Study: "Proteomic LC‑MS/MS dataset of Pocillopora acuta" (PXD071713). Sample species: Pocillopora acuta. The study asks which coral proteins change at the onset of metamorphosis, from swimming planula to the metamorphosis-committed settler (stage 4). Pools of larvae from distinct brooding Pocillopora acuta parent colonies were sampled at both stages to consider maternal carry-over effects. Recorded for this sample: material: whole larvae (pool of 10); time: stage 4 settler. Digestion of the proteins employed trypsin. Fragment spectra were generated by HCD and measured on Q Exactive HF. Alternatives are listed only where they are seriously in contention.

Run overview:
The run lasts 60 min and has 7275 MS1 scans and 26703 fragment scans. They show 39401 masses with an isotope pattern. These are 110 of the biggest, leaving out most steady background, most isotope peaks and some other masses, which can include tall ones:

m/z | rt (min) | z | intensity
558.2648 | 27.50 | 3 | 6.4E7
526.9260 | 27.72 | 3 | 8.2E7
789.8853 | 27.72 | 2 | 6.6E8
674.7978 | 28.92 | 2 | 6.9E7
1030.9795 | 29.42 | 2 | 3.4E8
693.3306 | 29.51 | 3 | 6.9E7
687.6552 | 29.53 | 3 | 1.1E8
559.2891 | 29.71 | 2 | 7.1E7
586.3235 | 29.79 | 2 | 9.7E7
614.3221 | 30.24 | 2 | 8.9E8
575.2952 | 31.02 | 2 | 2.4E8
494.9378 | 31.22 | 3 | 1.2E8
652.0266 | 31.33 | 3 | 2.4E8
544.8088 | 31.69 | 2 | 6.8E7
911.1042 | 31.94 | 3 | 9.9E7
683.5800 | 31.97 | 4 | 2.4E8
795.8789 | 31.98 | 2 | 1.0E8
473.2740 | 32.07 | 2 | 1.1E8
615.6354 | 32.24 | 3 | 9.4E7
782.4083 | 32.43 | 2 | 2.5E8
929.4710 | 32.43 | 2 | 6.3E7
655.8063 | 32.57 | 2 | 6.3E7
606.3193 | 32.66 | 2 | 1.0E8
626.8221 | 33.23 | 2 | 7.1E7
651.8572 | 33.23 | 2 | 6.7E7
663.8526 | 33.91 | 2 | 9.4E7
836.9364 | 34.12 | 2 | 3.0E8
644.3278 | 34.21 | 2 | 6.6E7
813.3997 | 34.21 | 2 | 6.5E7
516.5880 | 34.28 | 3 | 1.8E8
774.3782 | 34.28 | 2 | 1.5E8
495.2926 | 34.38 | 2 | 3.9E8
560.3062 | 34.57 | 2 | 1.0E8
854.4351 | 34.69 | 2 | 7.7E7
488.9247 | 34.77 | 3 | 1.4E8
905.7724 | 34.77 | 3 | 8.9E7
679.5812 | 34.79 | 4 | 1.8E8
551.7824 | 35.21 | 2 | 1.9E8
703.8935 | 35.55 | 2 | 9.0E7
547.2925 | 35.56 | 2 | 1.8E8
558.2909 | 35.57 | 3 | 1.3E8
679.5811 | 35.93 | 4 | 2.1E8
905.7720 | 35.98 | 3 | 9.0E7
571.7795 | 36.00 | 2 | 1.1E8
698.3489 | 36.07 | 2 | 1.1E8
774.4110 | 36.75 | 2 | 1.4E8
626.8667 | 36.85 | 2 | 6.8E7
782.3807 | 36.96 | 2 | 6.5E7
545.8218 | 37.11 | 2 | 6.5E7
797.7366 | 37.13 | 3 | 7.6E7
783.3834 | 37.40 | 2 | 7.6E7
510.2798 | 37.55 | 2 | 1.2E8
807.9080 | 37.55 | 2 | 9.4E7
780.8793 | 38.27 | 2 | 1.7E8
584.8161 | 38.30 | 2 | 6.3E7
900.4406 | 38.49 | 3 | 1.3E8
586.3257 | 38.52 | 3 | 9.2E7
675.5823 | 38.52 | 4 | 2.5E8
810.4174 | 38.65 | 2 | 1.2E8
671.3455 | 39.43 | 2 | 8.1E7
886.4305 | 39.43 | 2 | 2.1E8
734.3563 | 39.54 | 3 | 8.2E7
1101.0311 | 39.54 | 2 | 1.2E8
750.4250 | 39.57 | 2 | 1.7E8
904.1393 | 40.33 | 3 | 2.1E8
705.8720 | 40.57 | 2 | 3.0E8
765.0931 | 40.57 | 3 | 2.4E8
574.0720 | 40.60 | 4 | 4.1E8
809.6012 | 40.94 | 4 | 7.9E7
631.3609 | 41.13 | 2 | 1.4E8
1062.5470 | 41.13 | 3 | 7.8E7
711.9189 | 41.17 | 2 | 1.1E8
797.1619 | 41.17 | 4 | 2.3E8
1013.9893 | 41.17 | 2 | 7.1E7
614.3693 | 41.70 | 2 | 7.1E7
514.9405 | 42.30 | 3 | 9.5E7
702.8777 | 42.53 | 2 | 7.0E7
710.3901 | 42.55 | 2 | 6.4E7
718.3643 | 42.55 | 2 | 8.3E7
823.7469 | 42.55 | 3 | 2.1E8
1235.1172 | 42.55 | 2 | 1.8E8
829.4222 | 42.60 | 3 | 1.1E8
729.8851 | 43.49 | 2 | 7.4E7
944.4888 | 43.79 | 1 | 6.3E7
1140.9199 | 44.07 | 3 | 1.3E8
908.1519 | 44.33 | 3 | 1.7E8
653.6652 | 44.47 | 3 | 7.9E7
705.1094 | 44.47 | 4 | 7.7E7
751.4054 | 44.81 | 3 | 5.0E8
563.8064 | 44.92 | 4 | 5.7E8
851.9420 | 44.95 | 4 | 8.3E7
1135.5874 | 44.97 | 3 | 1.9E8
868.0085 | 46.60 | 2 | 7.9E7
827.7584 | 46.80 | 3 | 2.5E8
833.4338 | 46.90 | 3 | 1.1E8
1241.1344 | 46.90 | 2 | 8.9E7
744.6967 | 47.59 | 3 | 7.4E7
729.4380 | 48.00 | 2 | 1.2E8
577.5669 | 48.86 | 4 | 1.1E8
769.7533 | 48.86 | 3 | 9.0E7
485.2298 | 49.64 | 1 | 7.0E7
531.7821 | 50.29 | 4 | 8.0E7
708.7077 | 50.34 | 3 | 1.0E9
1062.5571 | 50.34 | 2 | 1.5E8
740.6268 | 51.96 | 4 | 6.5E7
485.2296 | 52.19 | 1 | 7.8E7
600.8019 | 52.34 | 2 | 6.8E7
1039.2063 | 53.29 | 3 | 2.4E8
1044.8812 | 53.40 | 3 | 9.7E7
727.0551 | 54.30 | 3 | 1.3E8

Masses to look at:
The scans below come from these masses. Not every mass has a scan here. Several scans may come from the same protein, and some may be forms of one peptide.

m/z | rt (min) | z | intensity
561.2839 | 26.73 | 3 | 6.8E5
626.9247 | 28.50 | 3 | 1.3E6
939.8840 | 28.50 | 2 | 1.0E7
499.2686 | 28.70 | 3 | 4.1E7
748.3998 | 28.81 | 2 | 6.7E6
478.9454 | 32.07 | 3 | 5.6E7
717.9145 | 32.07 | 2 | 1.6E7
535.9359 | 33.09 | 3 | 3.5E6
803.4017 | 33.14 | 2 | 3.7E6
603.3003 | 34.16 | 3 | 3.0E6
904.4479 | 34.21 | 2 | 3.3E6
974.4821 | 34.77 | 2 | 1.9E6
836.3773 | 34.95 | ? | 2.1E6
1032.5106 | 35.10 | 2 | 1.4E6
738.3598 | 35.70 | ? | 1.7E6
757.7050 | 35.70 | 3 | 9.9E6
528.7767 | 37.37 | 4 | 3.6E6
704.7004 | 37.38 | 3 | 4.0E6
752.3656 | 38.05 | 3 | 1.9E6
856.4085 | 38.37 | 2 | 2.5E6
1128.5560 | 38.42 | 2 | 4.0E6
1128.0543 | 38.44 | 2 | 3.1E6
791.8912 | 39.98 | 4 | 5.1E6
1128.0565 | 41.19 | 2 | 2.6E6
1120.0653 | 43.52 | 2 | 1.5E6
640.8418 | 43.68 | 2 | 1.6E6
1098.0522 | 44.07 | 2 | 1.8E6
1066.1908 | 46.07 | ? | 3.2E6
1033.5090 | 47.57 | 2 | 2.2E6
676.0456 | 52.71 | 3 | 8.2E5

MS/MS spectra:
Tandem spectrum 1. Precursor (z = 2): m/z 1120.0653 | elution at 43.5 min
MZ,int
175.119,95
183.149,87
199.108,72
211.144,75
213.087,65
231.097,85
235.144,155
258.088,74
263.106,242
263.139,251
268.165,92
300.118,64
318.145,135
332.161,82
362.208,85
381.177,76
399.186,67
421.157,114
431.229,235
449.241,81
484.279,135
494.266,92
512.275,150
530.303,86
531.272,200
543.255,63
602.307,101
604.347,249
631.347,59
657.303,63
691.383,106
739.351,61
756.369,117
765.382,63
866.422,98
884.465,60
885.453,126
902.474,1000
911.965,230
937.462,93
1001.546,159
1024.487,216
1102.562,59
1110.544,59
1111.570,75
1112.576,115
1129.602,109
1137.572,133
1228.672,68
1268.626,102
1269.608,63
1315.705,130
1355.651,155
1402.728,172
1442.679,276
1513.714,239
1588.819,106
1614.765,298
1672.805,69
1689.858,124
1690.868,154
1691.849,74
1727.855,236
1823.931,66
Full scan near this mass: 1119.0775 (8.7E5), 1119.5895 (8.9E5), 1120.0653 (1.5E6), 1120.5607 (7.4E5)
What each peak is: 175.119 y1, 531.272 y5, 602.307 y6, 765.382 y7, 866.422 y8, 937.462 y9, 1024.487 y10, 1137.572 y11, 1268.626 y12, 1355.651 y13, 1442.679 y14, 1513.714 y15, 1614.765 y16, 1727.855 y17, 211.144 b2, 512.275 b5, 884.465 b9, 1102.562 b11, 494.266 b5-H2O, 1690.868 b17-H2O, 183.149 a2, 484.279 a5, 300.118 int(PDS), 332.161 int(YAP), 399.186 int(PDSV)
Leading candidate: LPDSVLTASSMLSATYAPGMAR
Probability correct: 45%
Lower-ranked matches: IPDSVLTASSMLSATYAPGMAR (prob. 45%)
I/L variants: identical fragment masses.
From: F5/8 type C domain-containing protein (PMEA_00001637, A0AAU9WC68, Pocillopora meandrina)

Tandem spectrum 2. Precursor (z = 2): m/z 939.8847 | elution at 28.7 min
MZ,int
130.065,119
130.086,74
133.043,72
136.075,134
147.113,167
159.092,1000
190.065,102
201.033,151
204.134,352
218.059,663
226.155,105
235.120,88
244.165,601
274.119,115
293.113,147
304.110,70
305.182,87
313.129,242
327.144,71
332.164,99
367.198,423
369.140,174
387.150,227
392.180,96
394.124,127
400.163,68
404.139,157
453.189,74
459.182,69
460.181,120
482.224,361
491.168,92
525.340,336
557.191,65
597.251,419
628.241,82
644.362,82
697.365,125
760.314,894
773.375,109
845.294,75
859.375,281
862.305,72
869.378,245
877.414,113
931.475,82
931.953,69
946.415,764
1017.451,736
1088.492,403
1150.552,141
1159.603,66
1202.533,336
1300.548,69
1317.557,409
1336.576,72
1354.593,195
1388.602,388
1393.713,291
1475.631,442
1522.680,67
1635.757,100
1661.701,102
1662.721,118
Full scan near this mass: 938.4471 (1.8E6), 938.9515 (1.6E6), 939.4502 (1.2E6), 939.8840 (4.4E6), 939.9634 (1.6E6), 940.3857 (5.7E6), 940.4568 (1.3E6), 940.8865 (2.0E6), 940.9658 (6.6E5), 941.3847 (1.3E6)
What each peak is: 147.113 y1, 204.134 y2, 367.198 y3, 482.224 y4, 597.251 y5, 760.314 y6, 859.375 y7, 946.415 y8, 1017.451 y9, 1088.492 y10, 1202.533 y11, 1317.557 y12, 1388.602 y13, 1475.631 y14, 1661.701 y15, 218.059 b2, 404.139 b3, 491.168 b4, 130.086 y1-NH3, 845.294 b8-NH3, 190.065 a2, 274.119 int(WS), 394.124 int(YDD), 460.181 int(WSAD), 557.191 int(YDDY), 133.043 imm(C(cam)), 136.075 imm(Y), 159.092 imm(W)
Leading candidate: GC(cam)WSADNAASVYDDYGK
Probability correct: 99%
From: F5/8 type C domain-containing protein (PMEA_00001637, A0AAU9WC68, Pocillopora meandrina)
Likely interfering peptide: EEQVPHYNIEDPALPK/2 at m/z 939.96, with 244.165 y2, 387.150 b3, 525.340 y5, 1159.603 y10, 1354.593 b11, 1393.713 y12, 1522.680 b13, 1635.757 b14

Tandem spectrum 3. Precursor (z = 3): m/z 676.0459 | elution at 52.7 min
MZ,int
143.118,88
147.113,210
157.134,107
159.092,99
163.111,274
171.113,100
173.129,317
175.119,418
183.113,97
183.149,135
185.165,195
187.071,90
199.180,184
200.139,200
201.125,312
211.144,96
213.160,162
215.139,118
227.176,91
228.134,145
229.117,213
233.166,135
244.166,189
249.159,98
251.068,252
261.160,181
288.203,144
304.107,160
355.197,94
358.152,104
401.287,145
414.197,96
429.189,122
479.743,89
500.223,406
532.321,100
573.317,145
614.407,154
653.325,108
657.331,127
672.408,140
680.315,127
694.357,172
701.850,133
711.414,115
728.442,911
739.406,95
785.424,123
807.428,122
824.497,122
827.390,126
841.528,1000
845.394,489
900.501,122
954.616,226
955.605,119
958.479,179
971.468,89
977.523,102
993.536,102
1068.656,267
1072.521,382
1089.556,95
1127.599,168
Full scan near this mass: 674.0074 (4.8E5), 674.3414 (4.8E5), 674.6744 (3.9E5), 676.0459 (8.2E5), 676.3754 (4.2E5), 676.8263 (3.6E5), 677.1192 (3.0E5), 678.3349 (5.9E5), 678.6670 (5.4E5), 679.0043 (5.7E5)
What each peak is: 175.119 y1, 288.203 y2, 401.287 y3, 728.442 y6, 841.528 y7, 954.616 y8, 1068.656 y9, 358.152 b3, 429.189 b4, 500.223 b5, 845.394 b8, 958.479 b9, 479.743 b9++, 1072.521 b10, 711.414 y6-NH3, 824.497 y7-NH3, 680.315 b7-H2O, 827.390 b8-H2O, 414.197 b8-H2O++, 185.165 int(VI-CO), 199.180 int(IL-CO), 200.139 int(LN-CO), 213.160 int(VI), 227.176 int(IL), 228.134 int(LN), 233.166 int(FL-CO), 261.160 int(FL)
Leading candidate: GYHAAPTFLNILNNVILR
Probability correct: 99%
From: ABC transporter domain-containing protein (pdam_00009276, A0A3M6TU43, Pocillopora damicornis)

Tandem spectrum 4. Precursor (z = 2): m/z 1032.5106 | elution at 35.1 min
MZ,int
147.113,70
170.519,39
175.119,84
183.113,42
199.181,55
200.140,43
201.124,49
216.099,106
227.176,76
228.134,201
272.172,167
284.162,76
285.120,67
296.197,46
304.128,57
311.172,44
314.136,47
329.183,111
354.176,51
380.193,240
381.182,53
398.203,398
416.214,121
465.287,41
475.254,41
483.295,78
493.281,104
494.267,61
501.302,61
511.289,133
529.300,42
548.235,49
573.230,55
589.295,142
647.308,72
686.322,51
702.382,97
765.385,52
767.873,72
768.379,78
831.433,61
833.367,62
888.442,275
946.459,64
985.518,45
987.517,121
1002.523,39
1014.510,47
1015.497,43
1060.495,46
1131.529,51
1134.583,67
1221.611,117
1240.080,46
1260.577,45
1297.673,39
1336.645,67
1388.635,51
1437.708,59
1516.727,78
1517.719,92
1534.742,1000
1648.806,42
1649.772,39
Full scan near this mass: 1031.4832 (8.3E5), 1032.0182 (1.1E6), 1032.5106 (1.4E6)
What each peak is: 147.113 y1, 475.254 y4, 589.295 y5, 702.382 y6, 831.433 y7, 888.442 y8, 987.517 y9, 494.267 y9++, 1134.583 y10, 1221.611 y11, 1336.645 y12, 1437.708 y13, 1534.742 y14, 767.873 y14++, 228.134 b2, 329.183 b3, 416.214 b4, 529.300 b5, 1516.727 y14-H2O, 1517.719 y14-NH3, 311.172 b3-H2O, 398.203 b4-H2O, 511.289 b5-H2O, 200.140 a2, 501.302 a5, 183.113 int(SI-H2O), 201.124 int(SI), 216.099 int(NT), 314.136 int(PTD), 548.235 int(PTDSF), 647.308 int(PTDSFV), 768.379 y14++ isotope
Leading candidate: LNTSIPTDSFVGEINAEQK isolated at M+1
Probability correct: 90%
From: Protein MIX23 (PMEA_00017222, A0AAU9VTL9, Pocillopora meandrina)

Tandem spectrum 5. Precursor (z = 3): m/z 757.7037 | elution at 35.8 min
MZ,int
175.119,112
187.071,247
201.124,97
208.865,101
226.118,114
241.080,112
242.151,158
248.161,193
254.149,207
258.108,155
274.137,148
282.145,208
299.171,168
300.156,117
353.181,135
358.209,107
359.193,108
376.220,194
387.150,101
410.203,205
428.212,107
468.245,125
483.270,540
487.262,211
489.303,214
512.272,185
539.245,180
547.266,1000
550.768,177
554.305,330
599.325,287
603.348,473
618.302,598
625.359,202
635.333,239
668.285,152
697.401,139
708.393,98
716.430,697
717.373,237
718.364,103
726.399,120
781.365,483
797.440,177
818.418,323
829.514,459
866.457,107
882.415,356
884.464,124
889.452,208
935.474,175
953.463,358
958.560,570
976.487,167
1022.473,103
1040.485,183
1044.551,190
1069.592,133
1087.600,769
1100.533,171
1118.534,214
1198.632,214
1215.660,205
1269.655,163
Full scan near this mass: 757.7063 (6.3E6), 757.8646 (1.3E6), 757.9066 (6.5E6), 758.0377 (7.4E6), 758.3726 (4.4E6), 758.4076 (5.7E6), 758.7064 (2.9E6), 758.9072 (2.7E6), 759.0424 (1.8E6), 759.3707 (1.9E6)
What each peak is: 175.119 y1, 547.266 y5, 274.137 y5++, 618.302 y6, 781.365 y7, 882.415 y8, 1040.485 y10, 512.272 b5, 625.359 b6, 726.399 b7, 797.440 b8, 884.464 b9, 1118.534 b11, 483.270 y5-CH4SO, 554.305 y6-CH4SO, 717.373 y7-CH4SO, 818.418 y8-CH4SO, 889.452 y9-CH4SO, 976.487 y10-CH4SO, 1022.473 y10-H2O, 708.393 b7-H2O, 866.457 b9-H2O, 1100.533 b11-H2O, 226.118 int(APG)
Leading candidate: LPDSVLTASSM(ox)LSATYAPGM(ox)AR
Probability correct: 50%
Lower-ranked matches: IPDSVLTASSM(ox)LSATYAPGM(ox)AR (prob. 50%)
I/L variants: identical fragment masses.
From: F5/8 type C domain-containing protein (PMEA_00001637, A0AAU9WC68, Pocillopora meandrina)

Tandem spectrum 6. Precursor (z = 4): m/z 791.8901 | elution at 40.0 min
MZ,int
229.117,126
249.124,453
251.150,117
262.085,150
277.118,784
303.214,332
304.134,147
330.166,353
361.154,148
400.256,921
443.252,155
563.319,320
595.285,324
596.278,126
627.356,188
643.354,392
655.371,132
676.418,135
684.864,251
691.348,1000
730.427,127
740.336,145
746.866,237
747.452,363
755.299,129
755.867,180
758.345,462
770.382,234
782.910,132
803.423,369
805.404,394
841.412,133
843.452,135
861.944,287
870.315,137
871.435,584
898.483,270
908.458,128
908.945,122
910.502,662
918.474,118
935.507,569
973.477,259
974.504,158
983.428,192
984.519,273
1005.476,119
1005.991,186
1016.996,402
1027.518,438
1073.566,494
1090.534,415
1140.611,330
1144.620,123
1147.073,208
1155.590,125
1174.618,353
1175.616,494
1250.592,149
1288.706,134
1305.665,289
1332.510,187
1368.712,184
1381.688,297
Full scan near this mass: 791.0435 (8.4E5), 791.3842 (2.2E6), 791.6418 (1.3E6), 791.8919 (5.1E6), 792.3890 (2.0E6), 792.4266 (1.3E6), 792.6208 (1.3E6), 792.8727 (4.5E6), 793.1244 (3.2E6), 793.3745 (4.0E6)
What each peak is: 303.214 y2, 643.354 y5, 1175.616 y10, 1288.706 y11, 973.477 y17++, 1016.996 y18++, 1090.534 y19++, 1147.073 y20++, 251.150 b2, 595.285 b5, 758.345 b6, 871.435 b7, 984.519 b8, 1305.665 b11, 740.336 b6-H2O
Leading candidate: HLENTYIIFSSDNGFHLGQFSLPQDKR isolated at M+1
Probability correct: 99%
From: Sulfatase N-terminal domain-containing protein (PMEA_00011906, A0AAU9WUD3, Pocillopora meandrina)

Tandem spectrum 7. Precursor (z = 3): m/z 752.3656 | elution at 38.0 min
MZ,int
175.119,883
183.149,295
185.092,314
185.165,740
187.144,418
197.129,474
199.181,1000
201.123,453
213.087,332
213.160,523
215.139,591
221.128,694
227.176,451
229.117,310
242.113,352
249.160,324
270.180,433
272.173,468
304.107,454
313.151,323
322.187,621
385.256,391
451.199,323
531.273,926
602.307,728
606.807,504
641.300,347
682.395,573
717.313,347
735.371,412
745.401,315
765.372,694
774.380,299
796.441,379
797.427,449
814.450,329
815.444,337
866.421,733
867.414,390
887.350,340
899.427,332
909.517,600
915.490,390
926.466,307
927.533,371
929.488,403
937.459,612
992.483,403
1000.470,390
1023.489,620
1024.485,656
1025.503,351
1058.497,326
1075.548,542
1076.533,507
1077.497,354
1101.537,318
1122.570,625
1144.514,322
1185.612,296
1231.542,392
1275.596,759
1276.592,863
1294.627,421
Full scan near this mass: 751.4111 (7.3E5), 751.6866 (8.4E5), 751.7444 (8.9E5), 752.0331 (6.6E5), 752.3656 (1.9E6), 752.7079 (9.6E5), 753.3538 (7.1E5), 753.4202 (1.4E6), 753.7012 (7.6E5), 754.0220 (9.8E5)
What each peak is: 175.119 y1, 531.273 y5, 602.307 y6, 765.372 y7, 866.421 y8, 937.459 y9, 1024.485 y10, 183.149 a2
Leading candidate: LPDSVLTASSM(ox)LSATYAPGMAR
Probability correct: 45%
Lower-ranked matches: IPDSVLTASSM(ox)LSATYAPGMAR (prob. 45%)
I/L variants: identical fragment masses.
From: F5/8 type C domain-containing protein (PMEA_00001637, A0AAU9WC68, Pocillopora meandrina)

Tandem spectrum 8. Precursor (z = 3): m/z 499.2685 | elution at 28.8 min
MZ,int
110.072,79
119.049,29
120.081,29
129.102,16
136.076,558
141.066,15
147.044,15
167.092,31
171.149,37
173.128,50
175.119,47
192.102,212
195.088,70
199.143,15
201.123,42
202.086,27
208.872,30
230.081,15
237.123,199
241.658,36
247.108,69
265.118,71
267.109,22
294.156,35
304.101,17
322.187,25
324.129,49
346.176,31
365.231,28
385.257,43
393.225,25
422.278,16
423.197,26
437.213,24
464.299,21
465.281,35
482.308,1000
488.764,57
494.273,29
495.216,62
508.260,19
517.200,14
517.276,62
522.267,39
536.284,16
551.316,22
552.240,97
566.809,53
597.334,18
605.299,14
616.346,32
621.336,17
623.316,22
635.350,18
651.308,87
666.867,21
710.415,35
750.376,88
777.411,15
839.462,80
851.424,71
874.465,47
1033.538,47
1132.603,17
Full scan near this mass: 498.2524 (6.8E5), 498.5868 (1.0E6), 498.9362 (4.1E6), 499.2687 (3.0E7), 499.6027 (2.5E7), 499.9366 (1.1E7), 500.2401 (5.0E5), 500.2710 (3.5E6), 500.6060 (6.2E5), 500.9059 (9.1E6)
What each peak is: 175.119 y1, 385.257 y3, 482.308 y4, 241.658 y4++, 597.334 y5, 710.415 y6, 839.462 y7, 488.764 y8++, 1033.538 y9, 517.276 y9++, 1132.603 y10, 566.809 y10++, 616.346 y11++, 666.867 y12++, 265.118 b2, 464.299 y4-H2O, 465.281 y4-NH3, 247.108 b2-H2O, 346.176 b3-H2O, 237.123 a2, 167.092 int(GH-CO), 171.149 int(VV-CO), 173.128 int(TV-CO), 195.088 int(GH), 199.143 int(VV), 201.123 int(TV), 267.109 int(HE), 294.156 int(VGH), 324.129 int(GHE), 393.225 int(VVGH), 423.197 int(VGHE), 437.213 int(GHEL), 495.216 int(HELD), 110.072 imm(H), 136.076 imm(Y)
Leading candidate: YTVVGHELDPPIR
Probability correct: 99%
From: F5/8 type C domain-containing protein (PMEA_00001637, A0AAU9WC68, Pocillopora meandrina)

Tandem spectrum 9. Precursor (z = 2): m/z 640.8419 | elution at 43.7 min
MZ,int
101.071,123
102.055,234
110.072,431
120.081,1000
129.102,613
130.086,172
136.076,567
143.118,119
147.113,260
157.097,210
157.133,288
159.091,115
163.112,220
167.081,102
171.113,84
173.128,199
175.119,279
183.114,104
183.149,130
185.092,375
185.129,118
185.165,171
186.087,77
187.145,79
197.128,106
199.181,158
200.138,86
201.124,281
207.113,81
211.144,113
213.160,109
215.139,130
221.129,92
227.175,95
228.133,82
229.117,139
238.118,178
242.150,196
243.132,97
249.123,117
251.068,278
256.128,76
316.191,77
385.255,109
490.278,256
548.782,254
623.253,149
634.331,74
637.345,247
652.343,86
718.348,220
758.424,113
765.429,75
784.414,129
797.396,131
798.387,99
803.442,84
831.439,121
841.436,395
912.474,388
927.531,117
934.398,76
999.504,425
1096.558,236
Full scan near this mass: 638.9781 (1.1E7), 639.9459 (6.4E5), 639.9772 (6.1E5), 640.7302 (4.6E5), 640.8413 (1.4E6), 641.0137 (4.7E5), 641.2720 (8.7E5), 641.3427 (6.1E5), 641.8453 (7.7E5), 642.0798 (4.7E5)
What each peak is: 175.119 y1, 490.278 y4, 637.345 y5, 784.414 y6, 841.436 y7, 912.474 y8, 999.504 y9, 1096.558 y10, 548.782 y10++, 185.129 b2, 157.133 a2, 238.118 int(PSA-H2O), 256.128 int(PSA), 120.081 imm(F)
Leading candidate: ALPSAGFFPFAR
Probability correct: 99%
From: ABC transporter domain-containing protein (pdam_00009276, A0A3M6TU43, Pocillopora damicornis)

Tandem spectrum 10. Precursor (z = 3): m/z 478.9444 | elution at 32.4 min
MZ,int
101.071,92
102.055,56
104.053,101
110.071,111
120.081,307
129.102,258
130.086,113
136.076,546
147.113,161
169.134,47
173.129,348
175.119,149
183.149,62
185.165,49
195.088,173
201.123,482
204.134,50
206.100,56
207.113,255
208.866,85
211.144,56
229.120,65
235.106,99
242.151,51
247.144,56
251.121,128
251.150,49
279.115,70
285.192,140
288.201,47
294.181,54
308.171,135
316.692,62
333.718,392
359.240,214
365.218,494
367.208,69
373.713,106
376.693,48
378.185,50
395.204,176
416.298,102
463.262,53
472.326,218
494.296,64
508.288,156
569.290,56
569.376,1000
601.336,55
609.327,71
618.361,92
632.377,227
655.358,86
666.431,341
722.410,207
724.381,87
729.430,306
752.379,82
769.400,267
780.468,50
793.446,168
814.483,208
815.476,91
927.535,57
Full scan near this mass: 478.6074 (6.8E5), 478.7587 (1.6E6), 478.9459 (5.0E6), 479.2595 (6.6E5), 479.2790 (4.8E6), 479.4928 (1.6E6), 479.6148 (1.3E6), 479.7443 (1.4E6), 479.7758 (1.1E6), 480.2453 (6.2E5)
What each peak is: 175.119 y1, 359.240 y3, 472.326 y4, 569.376 y5, 285.192 y5++, 666.431 y6, 333.718 y6++, 780.468 y7, 927.535 y8, 201.123 b2, 395.204 b4, 508.288 b5, 655.358 b6, 769.400 b7, 752.379 b7-NH3, 376.693 b7-NH3++, 173.129 a2, 367.208 a4, 183.149 int(PI-CO), 195.088 int(GH), 211.144 int(PI), 251.150 int(HI), 308.171 int(GHI), 110.071 imm(H), 120.081 imm(F)
Leading candidate: TVGHIFNPPIIAR
Probability correct: 99%
From: F5/8 type C domain-containing protein (PMEA_00001637, A0AAU9WC68, Pocillopora meandrina)
Likely interfering peptide: MFVLQPVSDIRK/3 at m/z 478.27, with 147.113 y1, 279.115 b2, 378.185 b3, 416.298 y3, 618.361 y5, 814.483 y7

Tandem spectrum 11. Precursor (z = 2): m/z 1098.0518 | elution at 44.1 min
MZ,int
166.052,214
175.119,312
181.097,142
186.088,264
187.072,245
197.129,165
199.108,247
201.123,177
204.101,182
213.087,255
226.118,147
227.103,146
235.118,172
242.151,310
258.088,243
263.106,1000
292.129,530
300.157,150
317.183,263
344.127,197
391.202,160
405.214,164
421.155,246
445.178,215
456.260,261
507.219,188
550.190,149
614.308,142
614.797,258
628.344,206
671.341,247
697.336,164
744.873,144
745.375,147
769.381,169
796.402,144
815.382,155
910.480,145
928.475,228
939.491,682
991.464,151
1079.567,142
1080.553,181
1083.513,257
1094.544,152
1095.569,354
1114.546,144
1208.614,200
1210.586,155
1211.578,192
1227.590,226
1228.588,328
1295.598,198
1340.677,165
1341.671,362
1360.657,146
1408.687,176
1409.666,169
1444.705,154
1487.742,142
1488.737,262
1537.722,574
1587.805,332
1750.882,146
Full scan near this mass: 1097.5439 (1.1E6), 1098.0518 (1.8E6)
What each peak is: 204.101 y2, 317.183 y3, 815.382 b9, 928.475 b10, 1228.588 b13, 614.797 b13++, 1341.671 b14, 671.341 b14++, 1488.737 b15, 744.873 b15++, 1587.805 b16, 1750.882 b17, 186.088 y2-H2O, 187.072 y2-NH3, 300.157 y3-NH3, 910.480 b10-H2O, 1210.586 b13-H2O, 391.202 int(VYQ), 405.214 int(YQL), 745.375 b15++ isotope
Leading candidate: KTGN(deam)GVGAEINADIFVYQLQG
Probability correct: 80%
From: F5/8 type C domain-containing protein (PMEA_00001637, A0AAU9WC68, Pocillopora meandrina), if the peptide is right

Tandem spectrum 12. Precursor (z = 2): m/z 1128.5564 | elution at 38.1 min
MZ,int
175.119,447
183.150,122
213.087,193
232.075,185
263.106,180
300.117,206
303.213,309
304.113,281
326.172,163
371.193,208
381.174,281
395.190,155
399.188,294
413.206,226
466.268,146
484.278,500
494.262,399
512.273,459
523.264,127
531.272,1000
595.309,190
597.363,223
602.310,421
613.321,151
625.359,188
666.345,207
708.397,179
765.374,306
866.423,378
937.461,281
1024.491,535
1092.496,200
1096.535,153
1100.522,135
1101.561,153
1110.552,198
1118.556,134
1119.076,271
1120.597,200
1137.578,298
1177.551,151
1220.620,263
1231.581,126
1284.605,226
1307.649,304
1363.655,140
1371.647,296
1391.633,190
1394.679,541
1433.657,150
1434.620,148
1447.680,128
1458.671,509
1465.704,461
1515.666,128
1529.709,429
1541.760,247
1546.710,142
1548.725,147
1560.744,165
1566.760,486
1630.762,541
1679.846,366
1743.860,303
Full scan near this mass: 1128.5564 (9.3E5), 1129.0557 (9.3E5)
What each peak is: 175.119 y1, 531.272 y5, 602.310 y6, 765.374 y7, 866.423 y8, 937.461 y9, 1024.491 y10, 1137.578 y11, 1284.605 y12, 1371.647 y13, 1458.671 y14, 1529.709 y15, 1630.762 y16, 1743.860 y17, 326.172 b3, 413.206 b4, 512.273 b5, 625.359 b6, 1118.556 b11, 1220.620 y12-CH4SO, 1307.649 y13-CH4SO, 1394.679 y14-CH4SO, 1566.760 y16-CH4SO, 1679.846 y17-CH4SO, 395.190 b4-H2O, 494.262 b5-H2O, 708.397 b7-H2O, 1100.522 b11-H2O, 183.150 a2, 484.278 a5, 597.363 a6, 213.087 int(PD), 399.188 int(PDSV), 613.321 int(PDSVLT)
Leading candidate: LPDSVLTASSM(ox)LSATYAPGMAR isolated at M+1
Probability correct: 50%
Lower-ranked matches: IPDSVLTASSM(ox)LSATYAPGMAR isolated at M+1 (prob. 50%)
I/L variants: identical fragment masses.
From: F5/8 type C domain-containing protein (PMEA_00001637, A0AAU9WC68, Pocillopora meandrina)

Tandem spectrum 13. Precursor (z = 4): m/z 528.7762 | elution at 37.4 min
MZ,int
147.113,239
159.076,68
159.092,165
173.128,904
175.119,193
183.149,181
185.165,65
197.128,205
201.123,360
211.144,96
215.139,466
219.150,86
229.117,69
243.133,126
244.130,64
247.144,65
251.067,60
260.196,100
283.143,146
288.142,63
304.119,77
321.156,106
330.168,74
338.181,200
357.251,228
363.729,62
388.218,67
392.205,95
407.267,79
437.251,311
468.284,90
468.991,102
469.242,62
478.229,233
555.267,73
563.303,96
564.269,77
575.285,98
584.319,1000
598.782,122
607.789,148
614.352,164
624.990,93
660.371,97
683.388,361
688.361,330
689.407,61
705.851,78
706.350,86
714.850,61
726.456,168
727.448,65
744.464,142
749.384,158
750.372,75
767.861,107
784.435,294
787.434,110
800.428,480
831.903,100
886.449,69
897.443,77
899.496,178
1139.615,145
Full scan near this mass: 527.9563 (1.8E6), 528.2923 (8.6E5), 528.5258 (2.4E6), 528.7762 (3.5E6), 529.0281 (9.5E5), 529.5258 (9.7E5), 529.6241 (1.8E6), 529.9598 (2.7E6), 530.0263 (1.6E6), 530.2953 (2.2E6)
What each peak is: 175.119 y1, 338.181 y2, 437.251 y3, 584.319 y4, 683.388 y5, 784.435 y6, 750.372 b7, 897.443 b8, 564.269 b10++, 607.789 b11++, 714.850 b13++, 321.156 y2-NH3, 575.285 b5-NH3, 288.142 b5-NH3++, 555.267 b10-H2O++, 598.782 b11-H2O++, 705.851 b13-H2O++, 706.350 b13-NH3++, 330.168 int(ESL)
Leading candidate: KKDYGTGFTESLTVFVYR isolated at M+1
Probability correct: 99%
From: F5/8 type C domain-containing protein (PMEA_00001637, A0AAU9WC68, Pocillopora meandrina)

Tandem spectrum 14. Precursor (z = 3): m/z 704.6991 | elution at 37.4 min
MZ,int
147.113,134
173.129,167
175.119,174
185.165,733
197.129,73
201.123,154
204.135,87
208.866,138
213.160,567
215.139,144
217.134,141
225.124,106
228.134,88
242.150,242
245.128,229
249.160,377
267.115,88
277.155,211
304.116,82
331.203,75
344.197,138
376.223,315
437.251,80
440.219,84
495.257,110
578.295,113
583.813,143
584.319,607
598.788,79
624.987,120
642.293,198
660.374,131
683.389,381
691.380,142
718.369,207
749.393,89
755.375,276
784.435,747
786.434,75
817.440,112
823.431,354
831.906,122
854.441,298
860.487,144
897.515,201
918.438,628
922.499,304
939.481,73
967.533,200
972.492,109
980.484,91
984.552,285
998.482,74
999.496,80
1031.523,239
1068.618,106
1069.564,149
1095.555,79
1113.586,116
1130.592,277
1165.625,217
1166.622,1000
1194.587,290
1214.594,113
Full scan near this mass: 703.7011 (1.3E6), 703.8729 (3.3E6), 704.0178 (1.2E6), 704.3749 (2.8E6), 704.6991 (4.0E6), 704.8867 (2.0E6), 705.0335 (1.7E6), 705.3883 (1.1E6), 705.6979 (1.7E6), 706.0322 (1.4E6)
What each peak is: 175.119 y1, 437.251 y3, 584.319 y4, 683.389 y5, 784.435 y6, 897.515 y7, 984.552 y8, 1113.586 y9, 967.533 y8-NH3, 440.219 b8-H2O++, 980.484 b9-H2O, 598.788 b11-H2O++
Leading candidate: KKDYGTGFTESLTVFVYR isolated at M+1
Probability correct: 90%
From: F5/8 type C domain-containing protein (PMEA_00001637, A0AAU9WC68, Pocillopora meandrina)

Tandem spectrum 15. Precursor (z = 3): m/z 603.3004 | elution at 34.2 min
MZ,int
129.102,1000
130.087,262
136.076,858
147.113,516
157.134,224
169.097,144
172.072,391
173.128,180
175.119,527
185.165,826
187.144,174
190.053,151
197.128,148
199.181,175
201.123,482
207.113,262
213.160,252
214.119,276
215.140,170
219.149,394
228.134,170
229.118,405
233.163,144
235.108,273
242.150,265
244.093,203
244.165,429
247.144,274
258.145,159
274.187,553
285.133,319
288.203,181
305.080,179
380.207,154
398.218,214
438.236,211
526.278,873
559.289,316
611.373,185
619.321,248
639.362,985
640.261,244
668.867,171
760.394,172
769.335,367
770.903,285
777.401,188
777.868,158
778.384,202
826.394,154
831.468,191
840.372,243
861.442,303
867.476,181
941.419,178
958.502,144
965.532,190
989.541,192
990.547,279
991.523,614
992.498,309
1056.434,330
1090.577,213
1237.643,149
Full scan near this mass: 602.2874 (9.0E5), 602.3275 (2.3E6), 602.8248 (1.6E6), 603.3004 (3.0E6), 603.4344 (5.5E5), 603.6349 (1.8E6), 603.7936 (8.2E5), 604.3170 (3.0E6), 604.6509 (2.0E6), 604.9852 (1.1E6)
What each peak is: 147.113 y1, 438.236 y3, 769.335 y6, 840.372 y7, 941.419 y8, 1056.434 y9, 285.133 b2, 398.218 b3, 526.278 b4, 639.362 b5, 867.476 b7, 129.102 y1-H2O, 130.087 y1-NH3, 258.145 y2-NH3, 380.207 b3-H2O, 619.321 b11-H2O++, 136.076 imm(Y)
Leading candidate: HFLQIIDTAESDYQK
Probability correct: 99%
From: F-actin-capping protein subunit alpha (pdam_00021036, A0A3M6TZN2, Pocillopora damicornis)

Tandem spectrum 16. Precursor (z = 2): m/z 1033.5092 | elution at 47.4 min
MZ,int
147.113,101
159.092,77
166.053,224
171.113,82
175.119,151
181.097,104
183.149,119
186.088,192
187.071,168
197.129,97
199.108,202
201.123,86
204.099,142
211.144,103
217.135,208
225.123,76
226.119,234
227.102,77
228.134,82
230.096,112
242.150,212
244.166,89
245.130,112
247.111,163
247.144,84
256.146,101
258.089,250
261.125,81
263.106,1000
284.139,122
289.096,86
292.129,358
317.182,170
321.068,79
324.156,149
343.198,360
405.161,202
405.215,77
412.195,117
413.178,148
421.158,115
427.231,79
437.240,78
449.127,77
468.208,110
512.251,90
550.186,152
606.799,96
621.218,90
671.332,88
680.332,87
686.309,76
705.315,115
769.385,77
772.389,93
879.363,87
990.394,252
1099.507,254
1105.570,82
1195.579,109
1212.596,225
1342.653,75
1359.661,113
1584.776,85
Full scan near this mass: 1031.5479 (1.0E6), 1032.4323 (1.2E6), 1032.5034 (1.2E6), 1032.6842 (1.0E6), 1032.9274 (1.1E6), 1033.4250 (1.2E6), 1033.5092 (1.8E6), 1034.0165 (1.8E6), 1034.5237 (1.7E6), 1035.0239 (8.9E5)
What each peak is: 204.099 y2, 317.182 y3, 686.309 b8, 1099.507 b12, 1212.596 b13, 1359.661 b14, 186.088 y2-H2O, 187.071 y2-NH3, 427.231 y4-H2O, 1195.579 b13-NH3, 245.130 a3
Leading candidate: TGNGVGAEINADIFVYQLQG
Probability correct: 90%
From: F5/8 type C domain-containing protein (PMEA_00001637, A0AAU9WC68, Pocillopora meandrina)

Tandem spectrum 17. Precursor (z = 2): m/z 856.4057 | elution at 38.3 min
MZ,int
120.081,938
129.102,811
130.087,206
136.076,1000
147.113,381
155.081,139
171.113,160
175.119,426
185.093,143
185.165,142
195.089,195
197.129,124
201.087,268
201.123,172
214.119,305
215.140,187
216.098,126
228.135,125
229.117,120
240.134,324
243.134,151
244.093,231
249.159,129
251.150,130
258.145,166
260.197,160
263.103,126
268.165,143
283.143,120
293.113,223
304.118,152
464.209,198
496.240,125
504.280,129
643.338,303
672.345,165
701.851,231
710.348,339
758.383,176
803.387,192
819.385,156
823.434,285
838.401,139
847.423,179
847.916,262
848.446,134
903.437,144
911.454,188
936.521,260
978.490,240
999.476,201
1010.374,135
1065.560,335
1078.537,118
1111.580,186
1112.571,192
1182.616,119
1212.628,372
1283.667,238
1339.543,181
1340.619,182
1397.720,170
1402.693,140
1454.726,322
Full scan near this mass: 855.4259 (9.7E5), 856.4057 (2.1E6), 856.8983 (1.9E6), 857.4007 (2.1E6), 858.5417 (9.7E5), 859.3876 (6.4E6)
What each peak is: 147.113 y1, 260.197 y2, 1402.693 y12, 701.851 y12++, 195.089 b2, 1010.374 b9, 1339.543 b12, 129.102 y1-H2O, 130.087 y1-NH3, 1283.667 y11-H2O, 847.423 prec-H2O++, 847.916 prec-NH3++, 136.076 imm(Y)
Leading candidate: HGDTYASDYLTDILK
Probability correct: 90%
From: Sulfatase N-terminal domain-containing protein (PMEA_00011906, A0AAU9WUD3, Pocillopora meandrina)

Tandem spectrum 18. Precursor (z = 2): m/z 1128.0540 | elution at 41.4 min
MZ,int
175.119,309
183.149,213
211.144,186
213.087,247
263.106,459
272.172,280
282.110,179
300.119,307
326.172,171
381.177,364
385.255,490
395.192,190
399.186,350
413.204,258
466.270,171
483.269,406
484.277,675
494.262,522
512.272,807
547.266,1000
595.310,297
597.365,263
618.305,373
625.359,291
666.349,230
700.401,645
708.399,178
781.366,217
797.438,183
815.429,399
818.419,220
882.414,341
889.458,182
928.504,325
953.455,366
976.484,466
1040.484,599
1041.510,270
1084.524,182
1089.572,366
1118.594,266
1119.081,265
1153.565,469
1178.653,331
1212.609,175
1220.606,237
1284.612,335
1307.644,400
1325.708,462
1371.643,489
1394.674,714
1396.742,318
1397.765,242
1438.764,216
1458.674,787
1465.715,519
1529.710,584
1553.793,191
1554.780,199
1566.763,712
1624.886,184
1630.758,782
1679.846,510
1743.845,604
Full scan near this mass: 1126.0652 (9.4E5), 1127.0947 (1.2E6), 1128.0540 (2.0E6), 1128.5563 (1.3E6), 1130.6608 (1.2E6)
What each peak is: 175.119 y1, 547.266 y5, 618.305 y6, 781.366 y7, 882.414 y8, 953.455 y9, 1040.484 y10, 1153.565 y11, 1284.612 y12, 1371.643 y13, 1458.674 y14, 1529.710 y15, 1630.758 y16, 1743.845 y17, 211.144 b2, 326.172 b3, 413.204 b4, 512.272 b5, 625.359 b6, 797.438 b8, 483.269 y5-CH4SO, 818.419 y8-CH4SO, 889.458 y9-CH4SO, 976.484 y10-CH4SO, 1089.572 y11-CH4SO, 1220.606 y12-CH4SO, 1307.644 y13-CH4SO, 1394.674 y14-CH4SO, 1465.715 y15-CH4SO, 1566.763 y16-CH4SO, 1679.846 y17-CH4SO, 395.192 b4-H2O, 494.262 b5-H2O, 708.399 b7-H2O, 183.149 a2, 484.277 a5, 597.365 a6, 213.087 int(PD), 282.110 int(PDS-H2O), 300.119 int(PDS), 399.186 int(PDSV)
Leading candidate: LPDSVLTASSMLSATYAPGM(ox)AR
Probability correct: 50%
Lower-ranked matches: IPDSVLTASSMLSATYAPGM(ox)AR (prob. 50%)
I/L variants: identical fragment masses.
From: F5/8 type C domain-containing protein (PMEA_00001637, A0AAU9WC68, Pocillopora meandrina)

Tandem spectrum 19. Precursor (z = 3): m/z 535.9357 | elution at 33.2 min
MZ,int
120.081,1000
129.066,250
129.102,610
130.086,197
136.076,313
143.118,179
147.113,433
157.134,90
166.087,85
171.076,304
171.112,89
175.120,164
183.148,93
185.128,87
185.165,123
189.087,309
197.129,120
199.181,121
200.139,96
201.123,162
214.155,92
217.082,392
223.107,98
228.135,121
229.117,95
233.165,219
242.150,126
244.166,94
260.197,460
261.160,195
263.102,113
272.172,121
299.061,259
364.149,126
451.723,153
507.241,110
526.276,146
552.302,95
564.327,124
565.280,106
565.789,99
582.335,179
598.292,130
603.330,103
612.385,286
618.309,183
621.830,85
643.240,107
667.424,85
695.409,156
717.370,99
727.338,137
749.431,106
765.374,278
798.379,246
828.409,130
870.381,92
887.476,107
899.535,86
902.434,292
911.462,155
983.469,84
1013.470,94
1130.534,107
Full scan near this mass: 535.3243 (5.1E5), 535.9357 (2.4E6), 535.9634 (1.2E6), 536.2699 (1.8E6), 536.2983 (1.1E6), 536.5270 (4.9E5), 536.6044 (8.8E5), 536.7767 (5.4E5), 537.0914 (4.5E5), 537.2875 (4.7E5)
What each peak is: 147.113 y1, 260.197 y2, 618.309 y6, 765.374 y7, 902.434 y8, 451.723 y8++, 565.280 y10++, 621.830 y11++, 217.082 b2, 364.149 b3, 129.102 y1-H2O, 130.086 y1-NH3, 1013.470 y9-NH3, 507.241 y9-NH3++, 189.087 a2, 120.081 imm(F)
Leading candidate: TDFLVQHFGEGDLK
Probability correct: 99%
From: Sulfatase N-terminal domain-containing protein (PMEA_00011906, A0AAU9WUD3, Pocillopora meandrina)
Likely interfering peptide: LAGINPMSLR/2 at m/z 536.30, with 175.120 y1, 185.128 b2, 242.150 b3, 603.330 y5, 717.370 y6, 887.476 y8

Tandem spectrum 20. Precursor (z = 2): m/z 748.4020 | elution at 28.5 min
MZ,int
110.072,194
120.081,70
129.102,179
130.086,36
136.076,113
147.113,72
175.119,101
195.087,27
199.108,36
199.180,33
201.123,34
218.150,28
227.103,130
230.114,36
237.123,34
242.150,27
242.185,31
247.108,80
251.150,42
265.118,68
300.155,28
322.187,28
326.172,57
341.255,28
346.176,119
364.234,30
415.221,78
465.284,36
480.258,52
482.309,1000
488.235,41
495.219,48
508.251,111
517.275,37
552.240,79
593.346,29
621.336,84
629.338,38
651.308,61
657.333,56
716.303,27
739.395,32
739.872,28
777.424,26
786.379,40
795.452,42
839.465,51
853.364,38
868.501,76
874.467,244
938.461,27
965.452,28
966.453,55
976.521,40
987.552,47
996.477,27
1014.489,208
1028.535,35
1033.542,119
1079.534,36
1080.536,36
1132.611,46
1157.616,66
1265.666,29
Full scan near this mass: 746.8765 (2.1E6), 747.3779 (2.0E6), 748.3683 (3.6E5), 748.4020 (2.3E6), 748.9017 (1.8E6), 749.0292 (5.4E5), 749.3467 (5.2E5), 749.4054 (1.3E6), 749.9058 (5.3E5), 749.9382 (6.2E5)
Same neutral mass as scan 8, at another charge and at about the same time. The peaks in common include that scan's b2, y1, y4, y7, y9, y9++ and y10.
What each peak is: 175.119 y1, 482.309 y4, 839.465 y7, 976.521 y8, 1033.542 y9, 517.275 y9++, 1132.611 y10, 265.118 b2, 657.333 b6, 786.379 b7, 1014.489 b9, 465.284 y4-NH3, 247.108 b2-H2O, 346.176 b3-H2O, 996.477 b9-H2O, 237.123 a2, 629.338 a6, 739.395 prec-H2O++, 195.087 int(GH), 201.123 int(TV), 326.172 int(LDP), 495.219 int(HELD), 110.072 imm(H), 136.076 imm(Y)
Leading candidate: YTVVGHELDPPIR
Probability correct: 99%
From: F5/8 type C domain-containing protein (PMEA_00001637, A0AAU9WC68, Pocillopora meandrina)

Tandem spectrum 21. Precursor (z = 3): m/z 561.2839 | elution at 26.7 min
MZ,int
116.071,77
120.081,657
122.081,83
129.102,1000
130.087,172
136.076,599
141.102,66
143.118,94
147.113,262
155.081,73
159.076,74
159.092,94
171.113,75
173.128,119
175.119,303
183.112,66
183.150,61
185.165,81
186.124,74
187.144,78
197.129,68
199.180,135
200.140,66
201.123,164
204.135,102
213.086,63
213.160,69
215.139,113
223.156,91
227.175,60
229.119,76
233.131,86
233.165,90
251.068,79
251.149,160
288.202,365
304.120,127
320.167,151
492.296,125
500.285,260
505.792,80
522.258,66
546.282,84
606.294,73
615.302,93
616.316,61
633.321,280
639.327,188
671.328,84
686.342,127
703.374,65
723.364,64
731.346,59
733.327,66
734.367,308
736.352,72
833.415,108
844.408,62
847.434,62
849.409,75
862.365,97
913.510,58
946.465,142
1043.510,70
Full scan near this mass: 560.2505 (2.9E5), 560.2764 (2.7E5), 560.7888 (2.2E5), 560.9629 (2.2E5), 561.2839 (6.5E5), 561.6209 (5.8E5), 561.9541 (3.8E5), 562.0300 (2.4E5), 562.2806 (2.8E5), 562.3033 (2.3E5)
What each peak is: 175.119 y1, 288.202 y2, 500.285 y4, 615.302 y5, 686.342 y6, 849.409 y7, 946.465 y8, 1043.510 y9, 522.258 y9++, 251.149 b2, 492.296 b4, 639.327 b5, 320.167 b5++, 223.156 a2, 136.076 imm(Y)
Leading candidate: HILQM(ox)PPYADPDIR
Probability correct: 99%
From: Nudix hydrolase domain-containing protein (PMEA_00002721, A0AAU9WFJ3, Pocillopora meandrina)

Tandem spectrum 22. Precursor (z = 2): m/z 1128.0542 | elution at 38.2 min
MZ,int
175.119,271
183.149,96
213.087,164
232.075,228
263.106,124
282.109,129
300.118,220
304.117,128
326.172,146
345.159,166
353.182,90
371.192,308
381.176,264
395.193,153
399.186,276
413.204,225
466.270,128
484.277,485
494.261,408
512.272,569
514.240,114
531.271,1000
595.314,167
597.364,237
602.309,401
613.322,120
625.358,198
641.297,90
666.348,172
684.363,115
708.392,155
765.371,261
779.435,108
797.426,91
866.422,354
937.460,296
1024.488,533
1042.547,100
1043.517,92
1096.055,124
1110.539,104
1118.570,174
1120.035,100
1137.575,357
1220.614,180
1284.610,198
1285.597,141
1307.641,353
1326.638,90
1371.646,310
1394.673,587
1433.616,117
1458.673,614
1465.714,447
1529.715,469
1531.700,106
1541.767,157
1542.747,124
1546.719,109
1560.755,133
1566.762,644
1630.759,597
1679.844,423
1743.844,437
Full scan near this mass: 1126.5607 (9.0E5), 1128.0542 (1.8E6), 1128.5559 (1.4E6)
What each peak is: 175.119 y1, 531.271 y5, 602.309 y6, 765.371 y7, 866.422 y8, 937.460 y9, 1024.488 y10, 1137.575 y11, 1284.610 y12, 1371.646 y13, 1458.673 y14, 1529.715 y15, 1630.759 y16, 1743.844 y17, 326.172 b3, 413.204 b4, 512.272 b5, 625.358 b6, 514.240 y5-NH3, 1220.614 y12-CH4SO, 1307.641 y13-CH4SO, 1394.673 y14-CH4SO, 1465.714 y15-CH4SO, 1566.762 y16-CH4SO, 1679.844 y17-CH4SO, 395.193 b4-H2O, 494.261 b5-H2O, 708.392 b7-H2O, 779.435 b8-H2O, 183.149 a2, 484.277 a5, 597.364 a6, 1096.055 prec-CH4SO++, 213.087 int(PD), 282.109 int(PDS-H2O), 300.118 int(PDS), 399.186 int(PDSV), 613.322 int(PDSVLT)
Leading candidate: LPDSVLTASSM(ox)LSATYAPGMAR
Probability correct: 50%
Lower-ranked matches: IPDSVLTASSM(ox)LSATYAPGMAR (prob. 50%)
I/L variants: identical fragment masses.
From: F5/8 type C domain-containing protein (PMEA_00001637, A0AAU9WC68, Pocillopora meandrina)

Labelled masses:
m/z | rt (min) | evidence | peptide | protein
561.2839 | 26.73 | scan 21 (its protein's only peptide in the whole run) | HILQM(ox)PPYADPDIR | Nudix hydrolase domain-containing protein (A0AAU9WFJ3) (rests on one peptide)
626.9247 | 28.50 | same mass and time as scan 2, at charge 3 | GC(cam)WSADNAASVYDDYGK | F5/8 type C domain-containing protein (A0AAU9WC68)
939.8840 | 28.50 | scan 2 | GC(cam)WSADNAASVYDDYGK | F5/8 type C domain-containing protein (A0AAU9WC68)
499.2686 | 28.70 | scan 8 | YTVVGHELDPPIR | F5/8 type C domain-containing protein (A0AAU9WC68)
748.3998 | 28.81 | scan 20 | YTVVGHELDPPIR | F5/8 type C domain-containing protein (A0AAU9WC68)
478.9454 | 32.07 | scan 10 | TVGHIFNPPIIAR | F5/8 type C domain-containing protein (A0AAU9WC68)
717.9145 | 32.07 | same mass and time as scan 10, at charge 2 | TVGHIFNPPIIAR | F5/8 type C domain-containing protein (A0AAU9WC68)
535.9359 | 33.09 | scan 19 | TDFLVQHFGEGDLK | Sulfatase N-terminal domain-containing protein (A0AAU9WUD3)
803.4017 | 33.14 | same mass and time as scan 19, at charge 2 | TDFLVQHFGEGDLK | Sulfatase N-terminal domain-containing protein (A0AAU9WUD3)
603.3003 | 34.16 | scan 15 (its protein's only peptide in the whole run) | HFLQIIDTAESDYQK | F-actin-capping protein subunit alpha (A0A3M6TZN2) (rests on one peptide)
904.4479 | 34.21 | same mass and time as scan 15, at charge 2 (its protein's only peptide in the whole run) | HFLQIIDTAESDYQK | F-actin-capping protein subunit alpha (A0A3M6TZN2) (rests on one peptide)
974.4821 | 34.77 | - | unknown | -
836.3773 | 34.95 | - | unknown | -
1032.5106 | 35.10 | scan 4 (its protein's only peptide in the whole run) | LNTSIPTDSFVGEINAEQK isolated at M+1 | Protein MIX23 (A0AAU9VTL9) (rests on one peptide)
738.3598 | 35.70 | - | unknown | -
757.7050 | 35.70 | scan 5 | LPDSVLTASSM(ox)LSATYAPGM(ox)AR (I or L uncertain) | F5/8 type C domain-containing protein (A0AAU9WC68)
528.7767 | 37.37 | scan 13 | KKDYGTGFTESLTVFVYR isolated at M+1 | F5/8 type C domain-containing protein (A0AAU9WC68)
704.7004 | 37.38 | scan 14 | KKDYGTGFTESLTVFVYR isolated at M+1 | F5/8 type C domain-containing protein (A0AAU9WC68)
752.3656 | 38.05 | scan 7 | LPDSVLTASSM(ox)LSATYAPGMAR (I or L uncertain) | F5/8 type C domain-containing protein (A0AAU9WC68)
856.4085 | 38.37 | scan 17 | HGDTYASDYLTDILK | Sulfatase N-terminal domain-containing protein (A0AAU9WUD3)
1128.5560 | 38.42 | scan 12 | LPDSVLTASSM(ox)LSATYAPGMAR isolated at M+1 (I or L uncertain) | F5/8 type C domain-containing protein (A0AAU9WC68)
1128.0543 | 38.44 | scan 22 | LPDSVLTASSM(ox)LSATYAPGMAR (I or L uncertain) | F5/8 type C domain-containing protein (A0AAU9WC68)
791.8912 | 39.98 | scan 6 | HLENTYIIFSSDNGFHLGQFSLPQDKR isolated at M+1 | Sulfatase N-terminal domain-containing protein (A0AAU9WUD3)
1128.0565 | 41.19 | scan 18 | LPDSVLTASSMLSATYAPGM(ox)AR (I or L uncertain) | F5/8 type C domain-containing protein (A0AAU9WC68)
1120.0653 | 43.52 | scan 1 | LPDSVLTASSMLSATYAPGMAR (I or L uncertain) | F5/8 type C domain-containing protein (A0AAU9WC68)
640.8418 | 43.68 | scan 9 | ALPSAGFFPFAR | ABC transporter domain-containing protein (A0A3M6TU43)
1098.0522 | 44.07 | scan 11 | KTGN(deam)GVGAEINADIFVYQLQG (uncertain) | F5/8 type C domain-containing protein (A0AAU9WC68), if the peptide is right
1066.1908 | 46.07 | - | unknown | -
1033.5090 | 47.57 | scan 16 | TGNGVGAEINADIFVYQLQG | F5/8 type C domain-containing protein (A0AAU9WC68)
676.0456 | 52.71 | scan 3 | GYHAAPTFLNILNNVILR | ABC transporter domain-containing protein (A0A3M6TU43)

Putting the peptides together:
- Scans 1, 2, 5, 7, 8, 10, 12, 13, 14, 16, 18, 20 and 22: 6 peptides of F5/8 type C domain-containing protein (PMEA_00001637, A0AAU9WC68, Pocillopora meandrina). These scans cover residues 1075-1087, 1132-1153, 1235-1247, 1652-1669, 1729-1745 and 1755-1774 of its 1774 residues. Scan 11 may belong here too.
- Scans 3 and 9: 2 peptides of ABC transporter domain-containing protein (pdam_00009276, A0A3M6TU43, Pocillopora damicornis). These scans cover residues 62-73 and 1782-1799 of its 2442 residues.
- Scans 6, 17 and 19: 3 peptides of Sulfatase N-terminal domain-containing protein (PMEA_00011906, A0AAU9WUD3, Pocillopora meandrina). These scans cover residues 176-190, 298-324 and 399-412 of its 518 residues.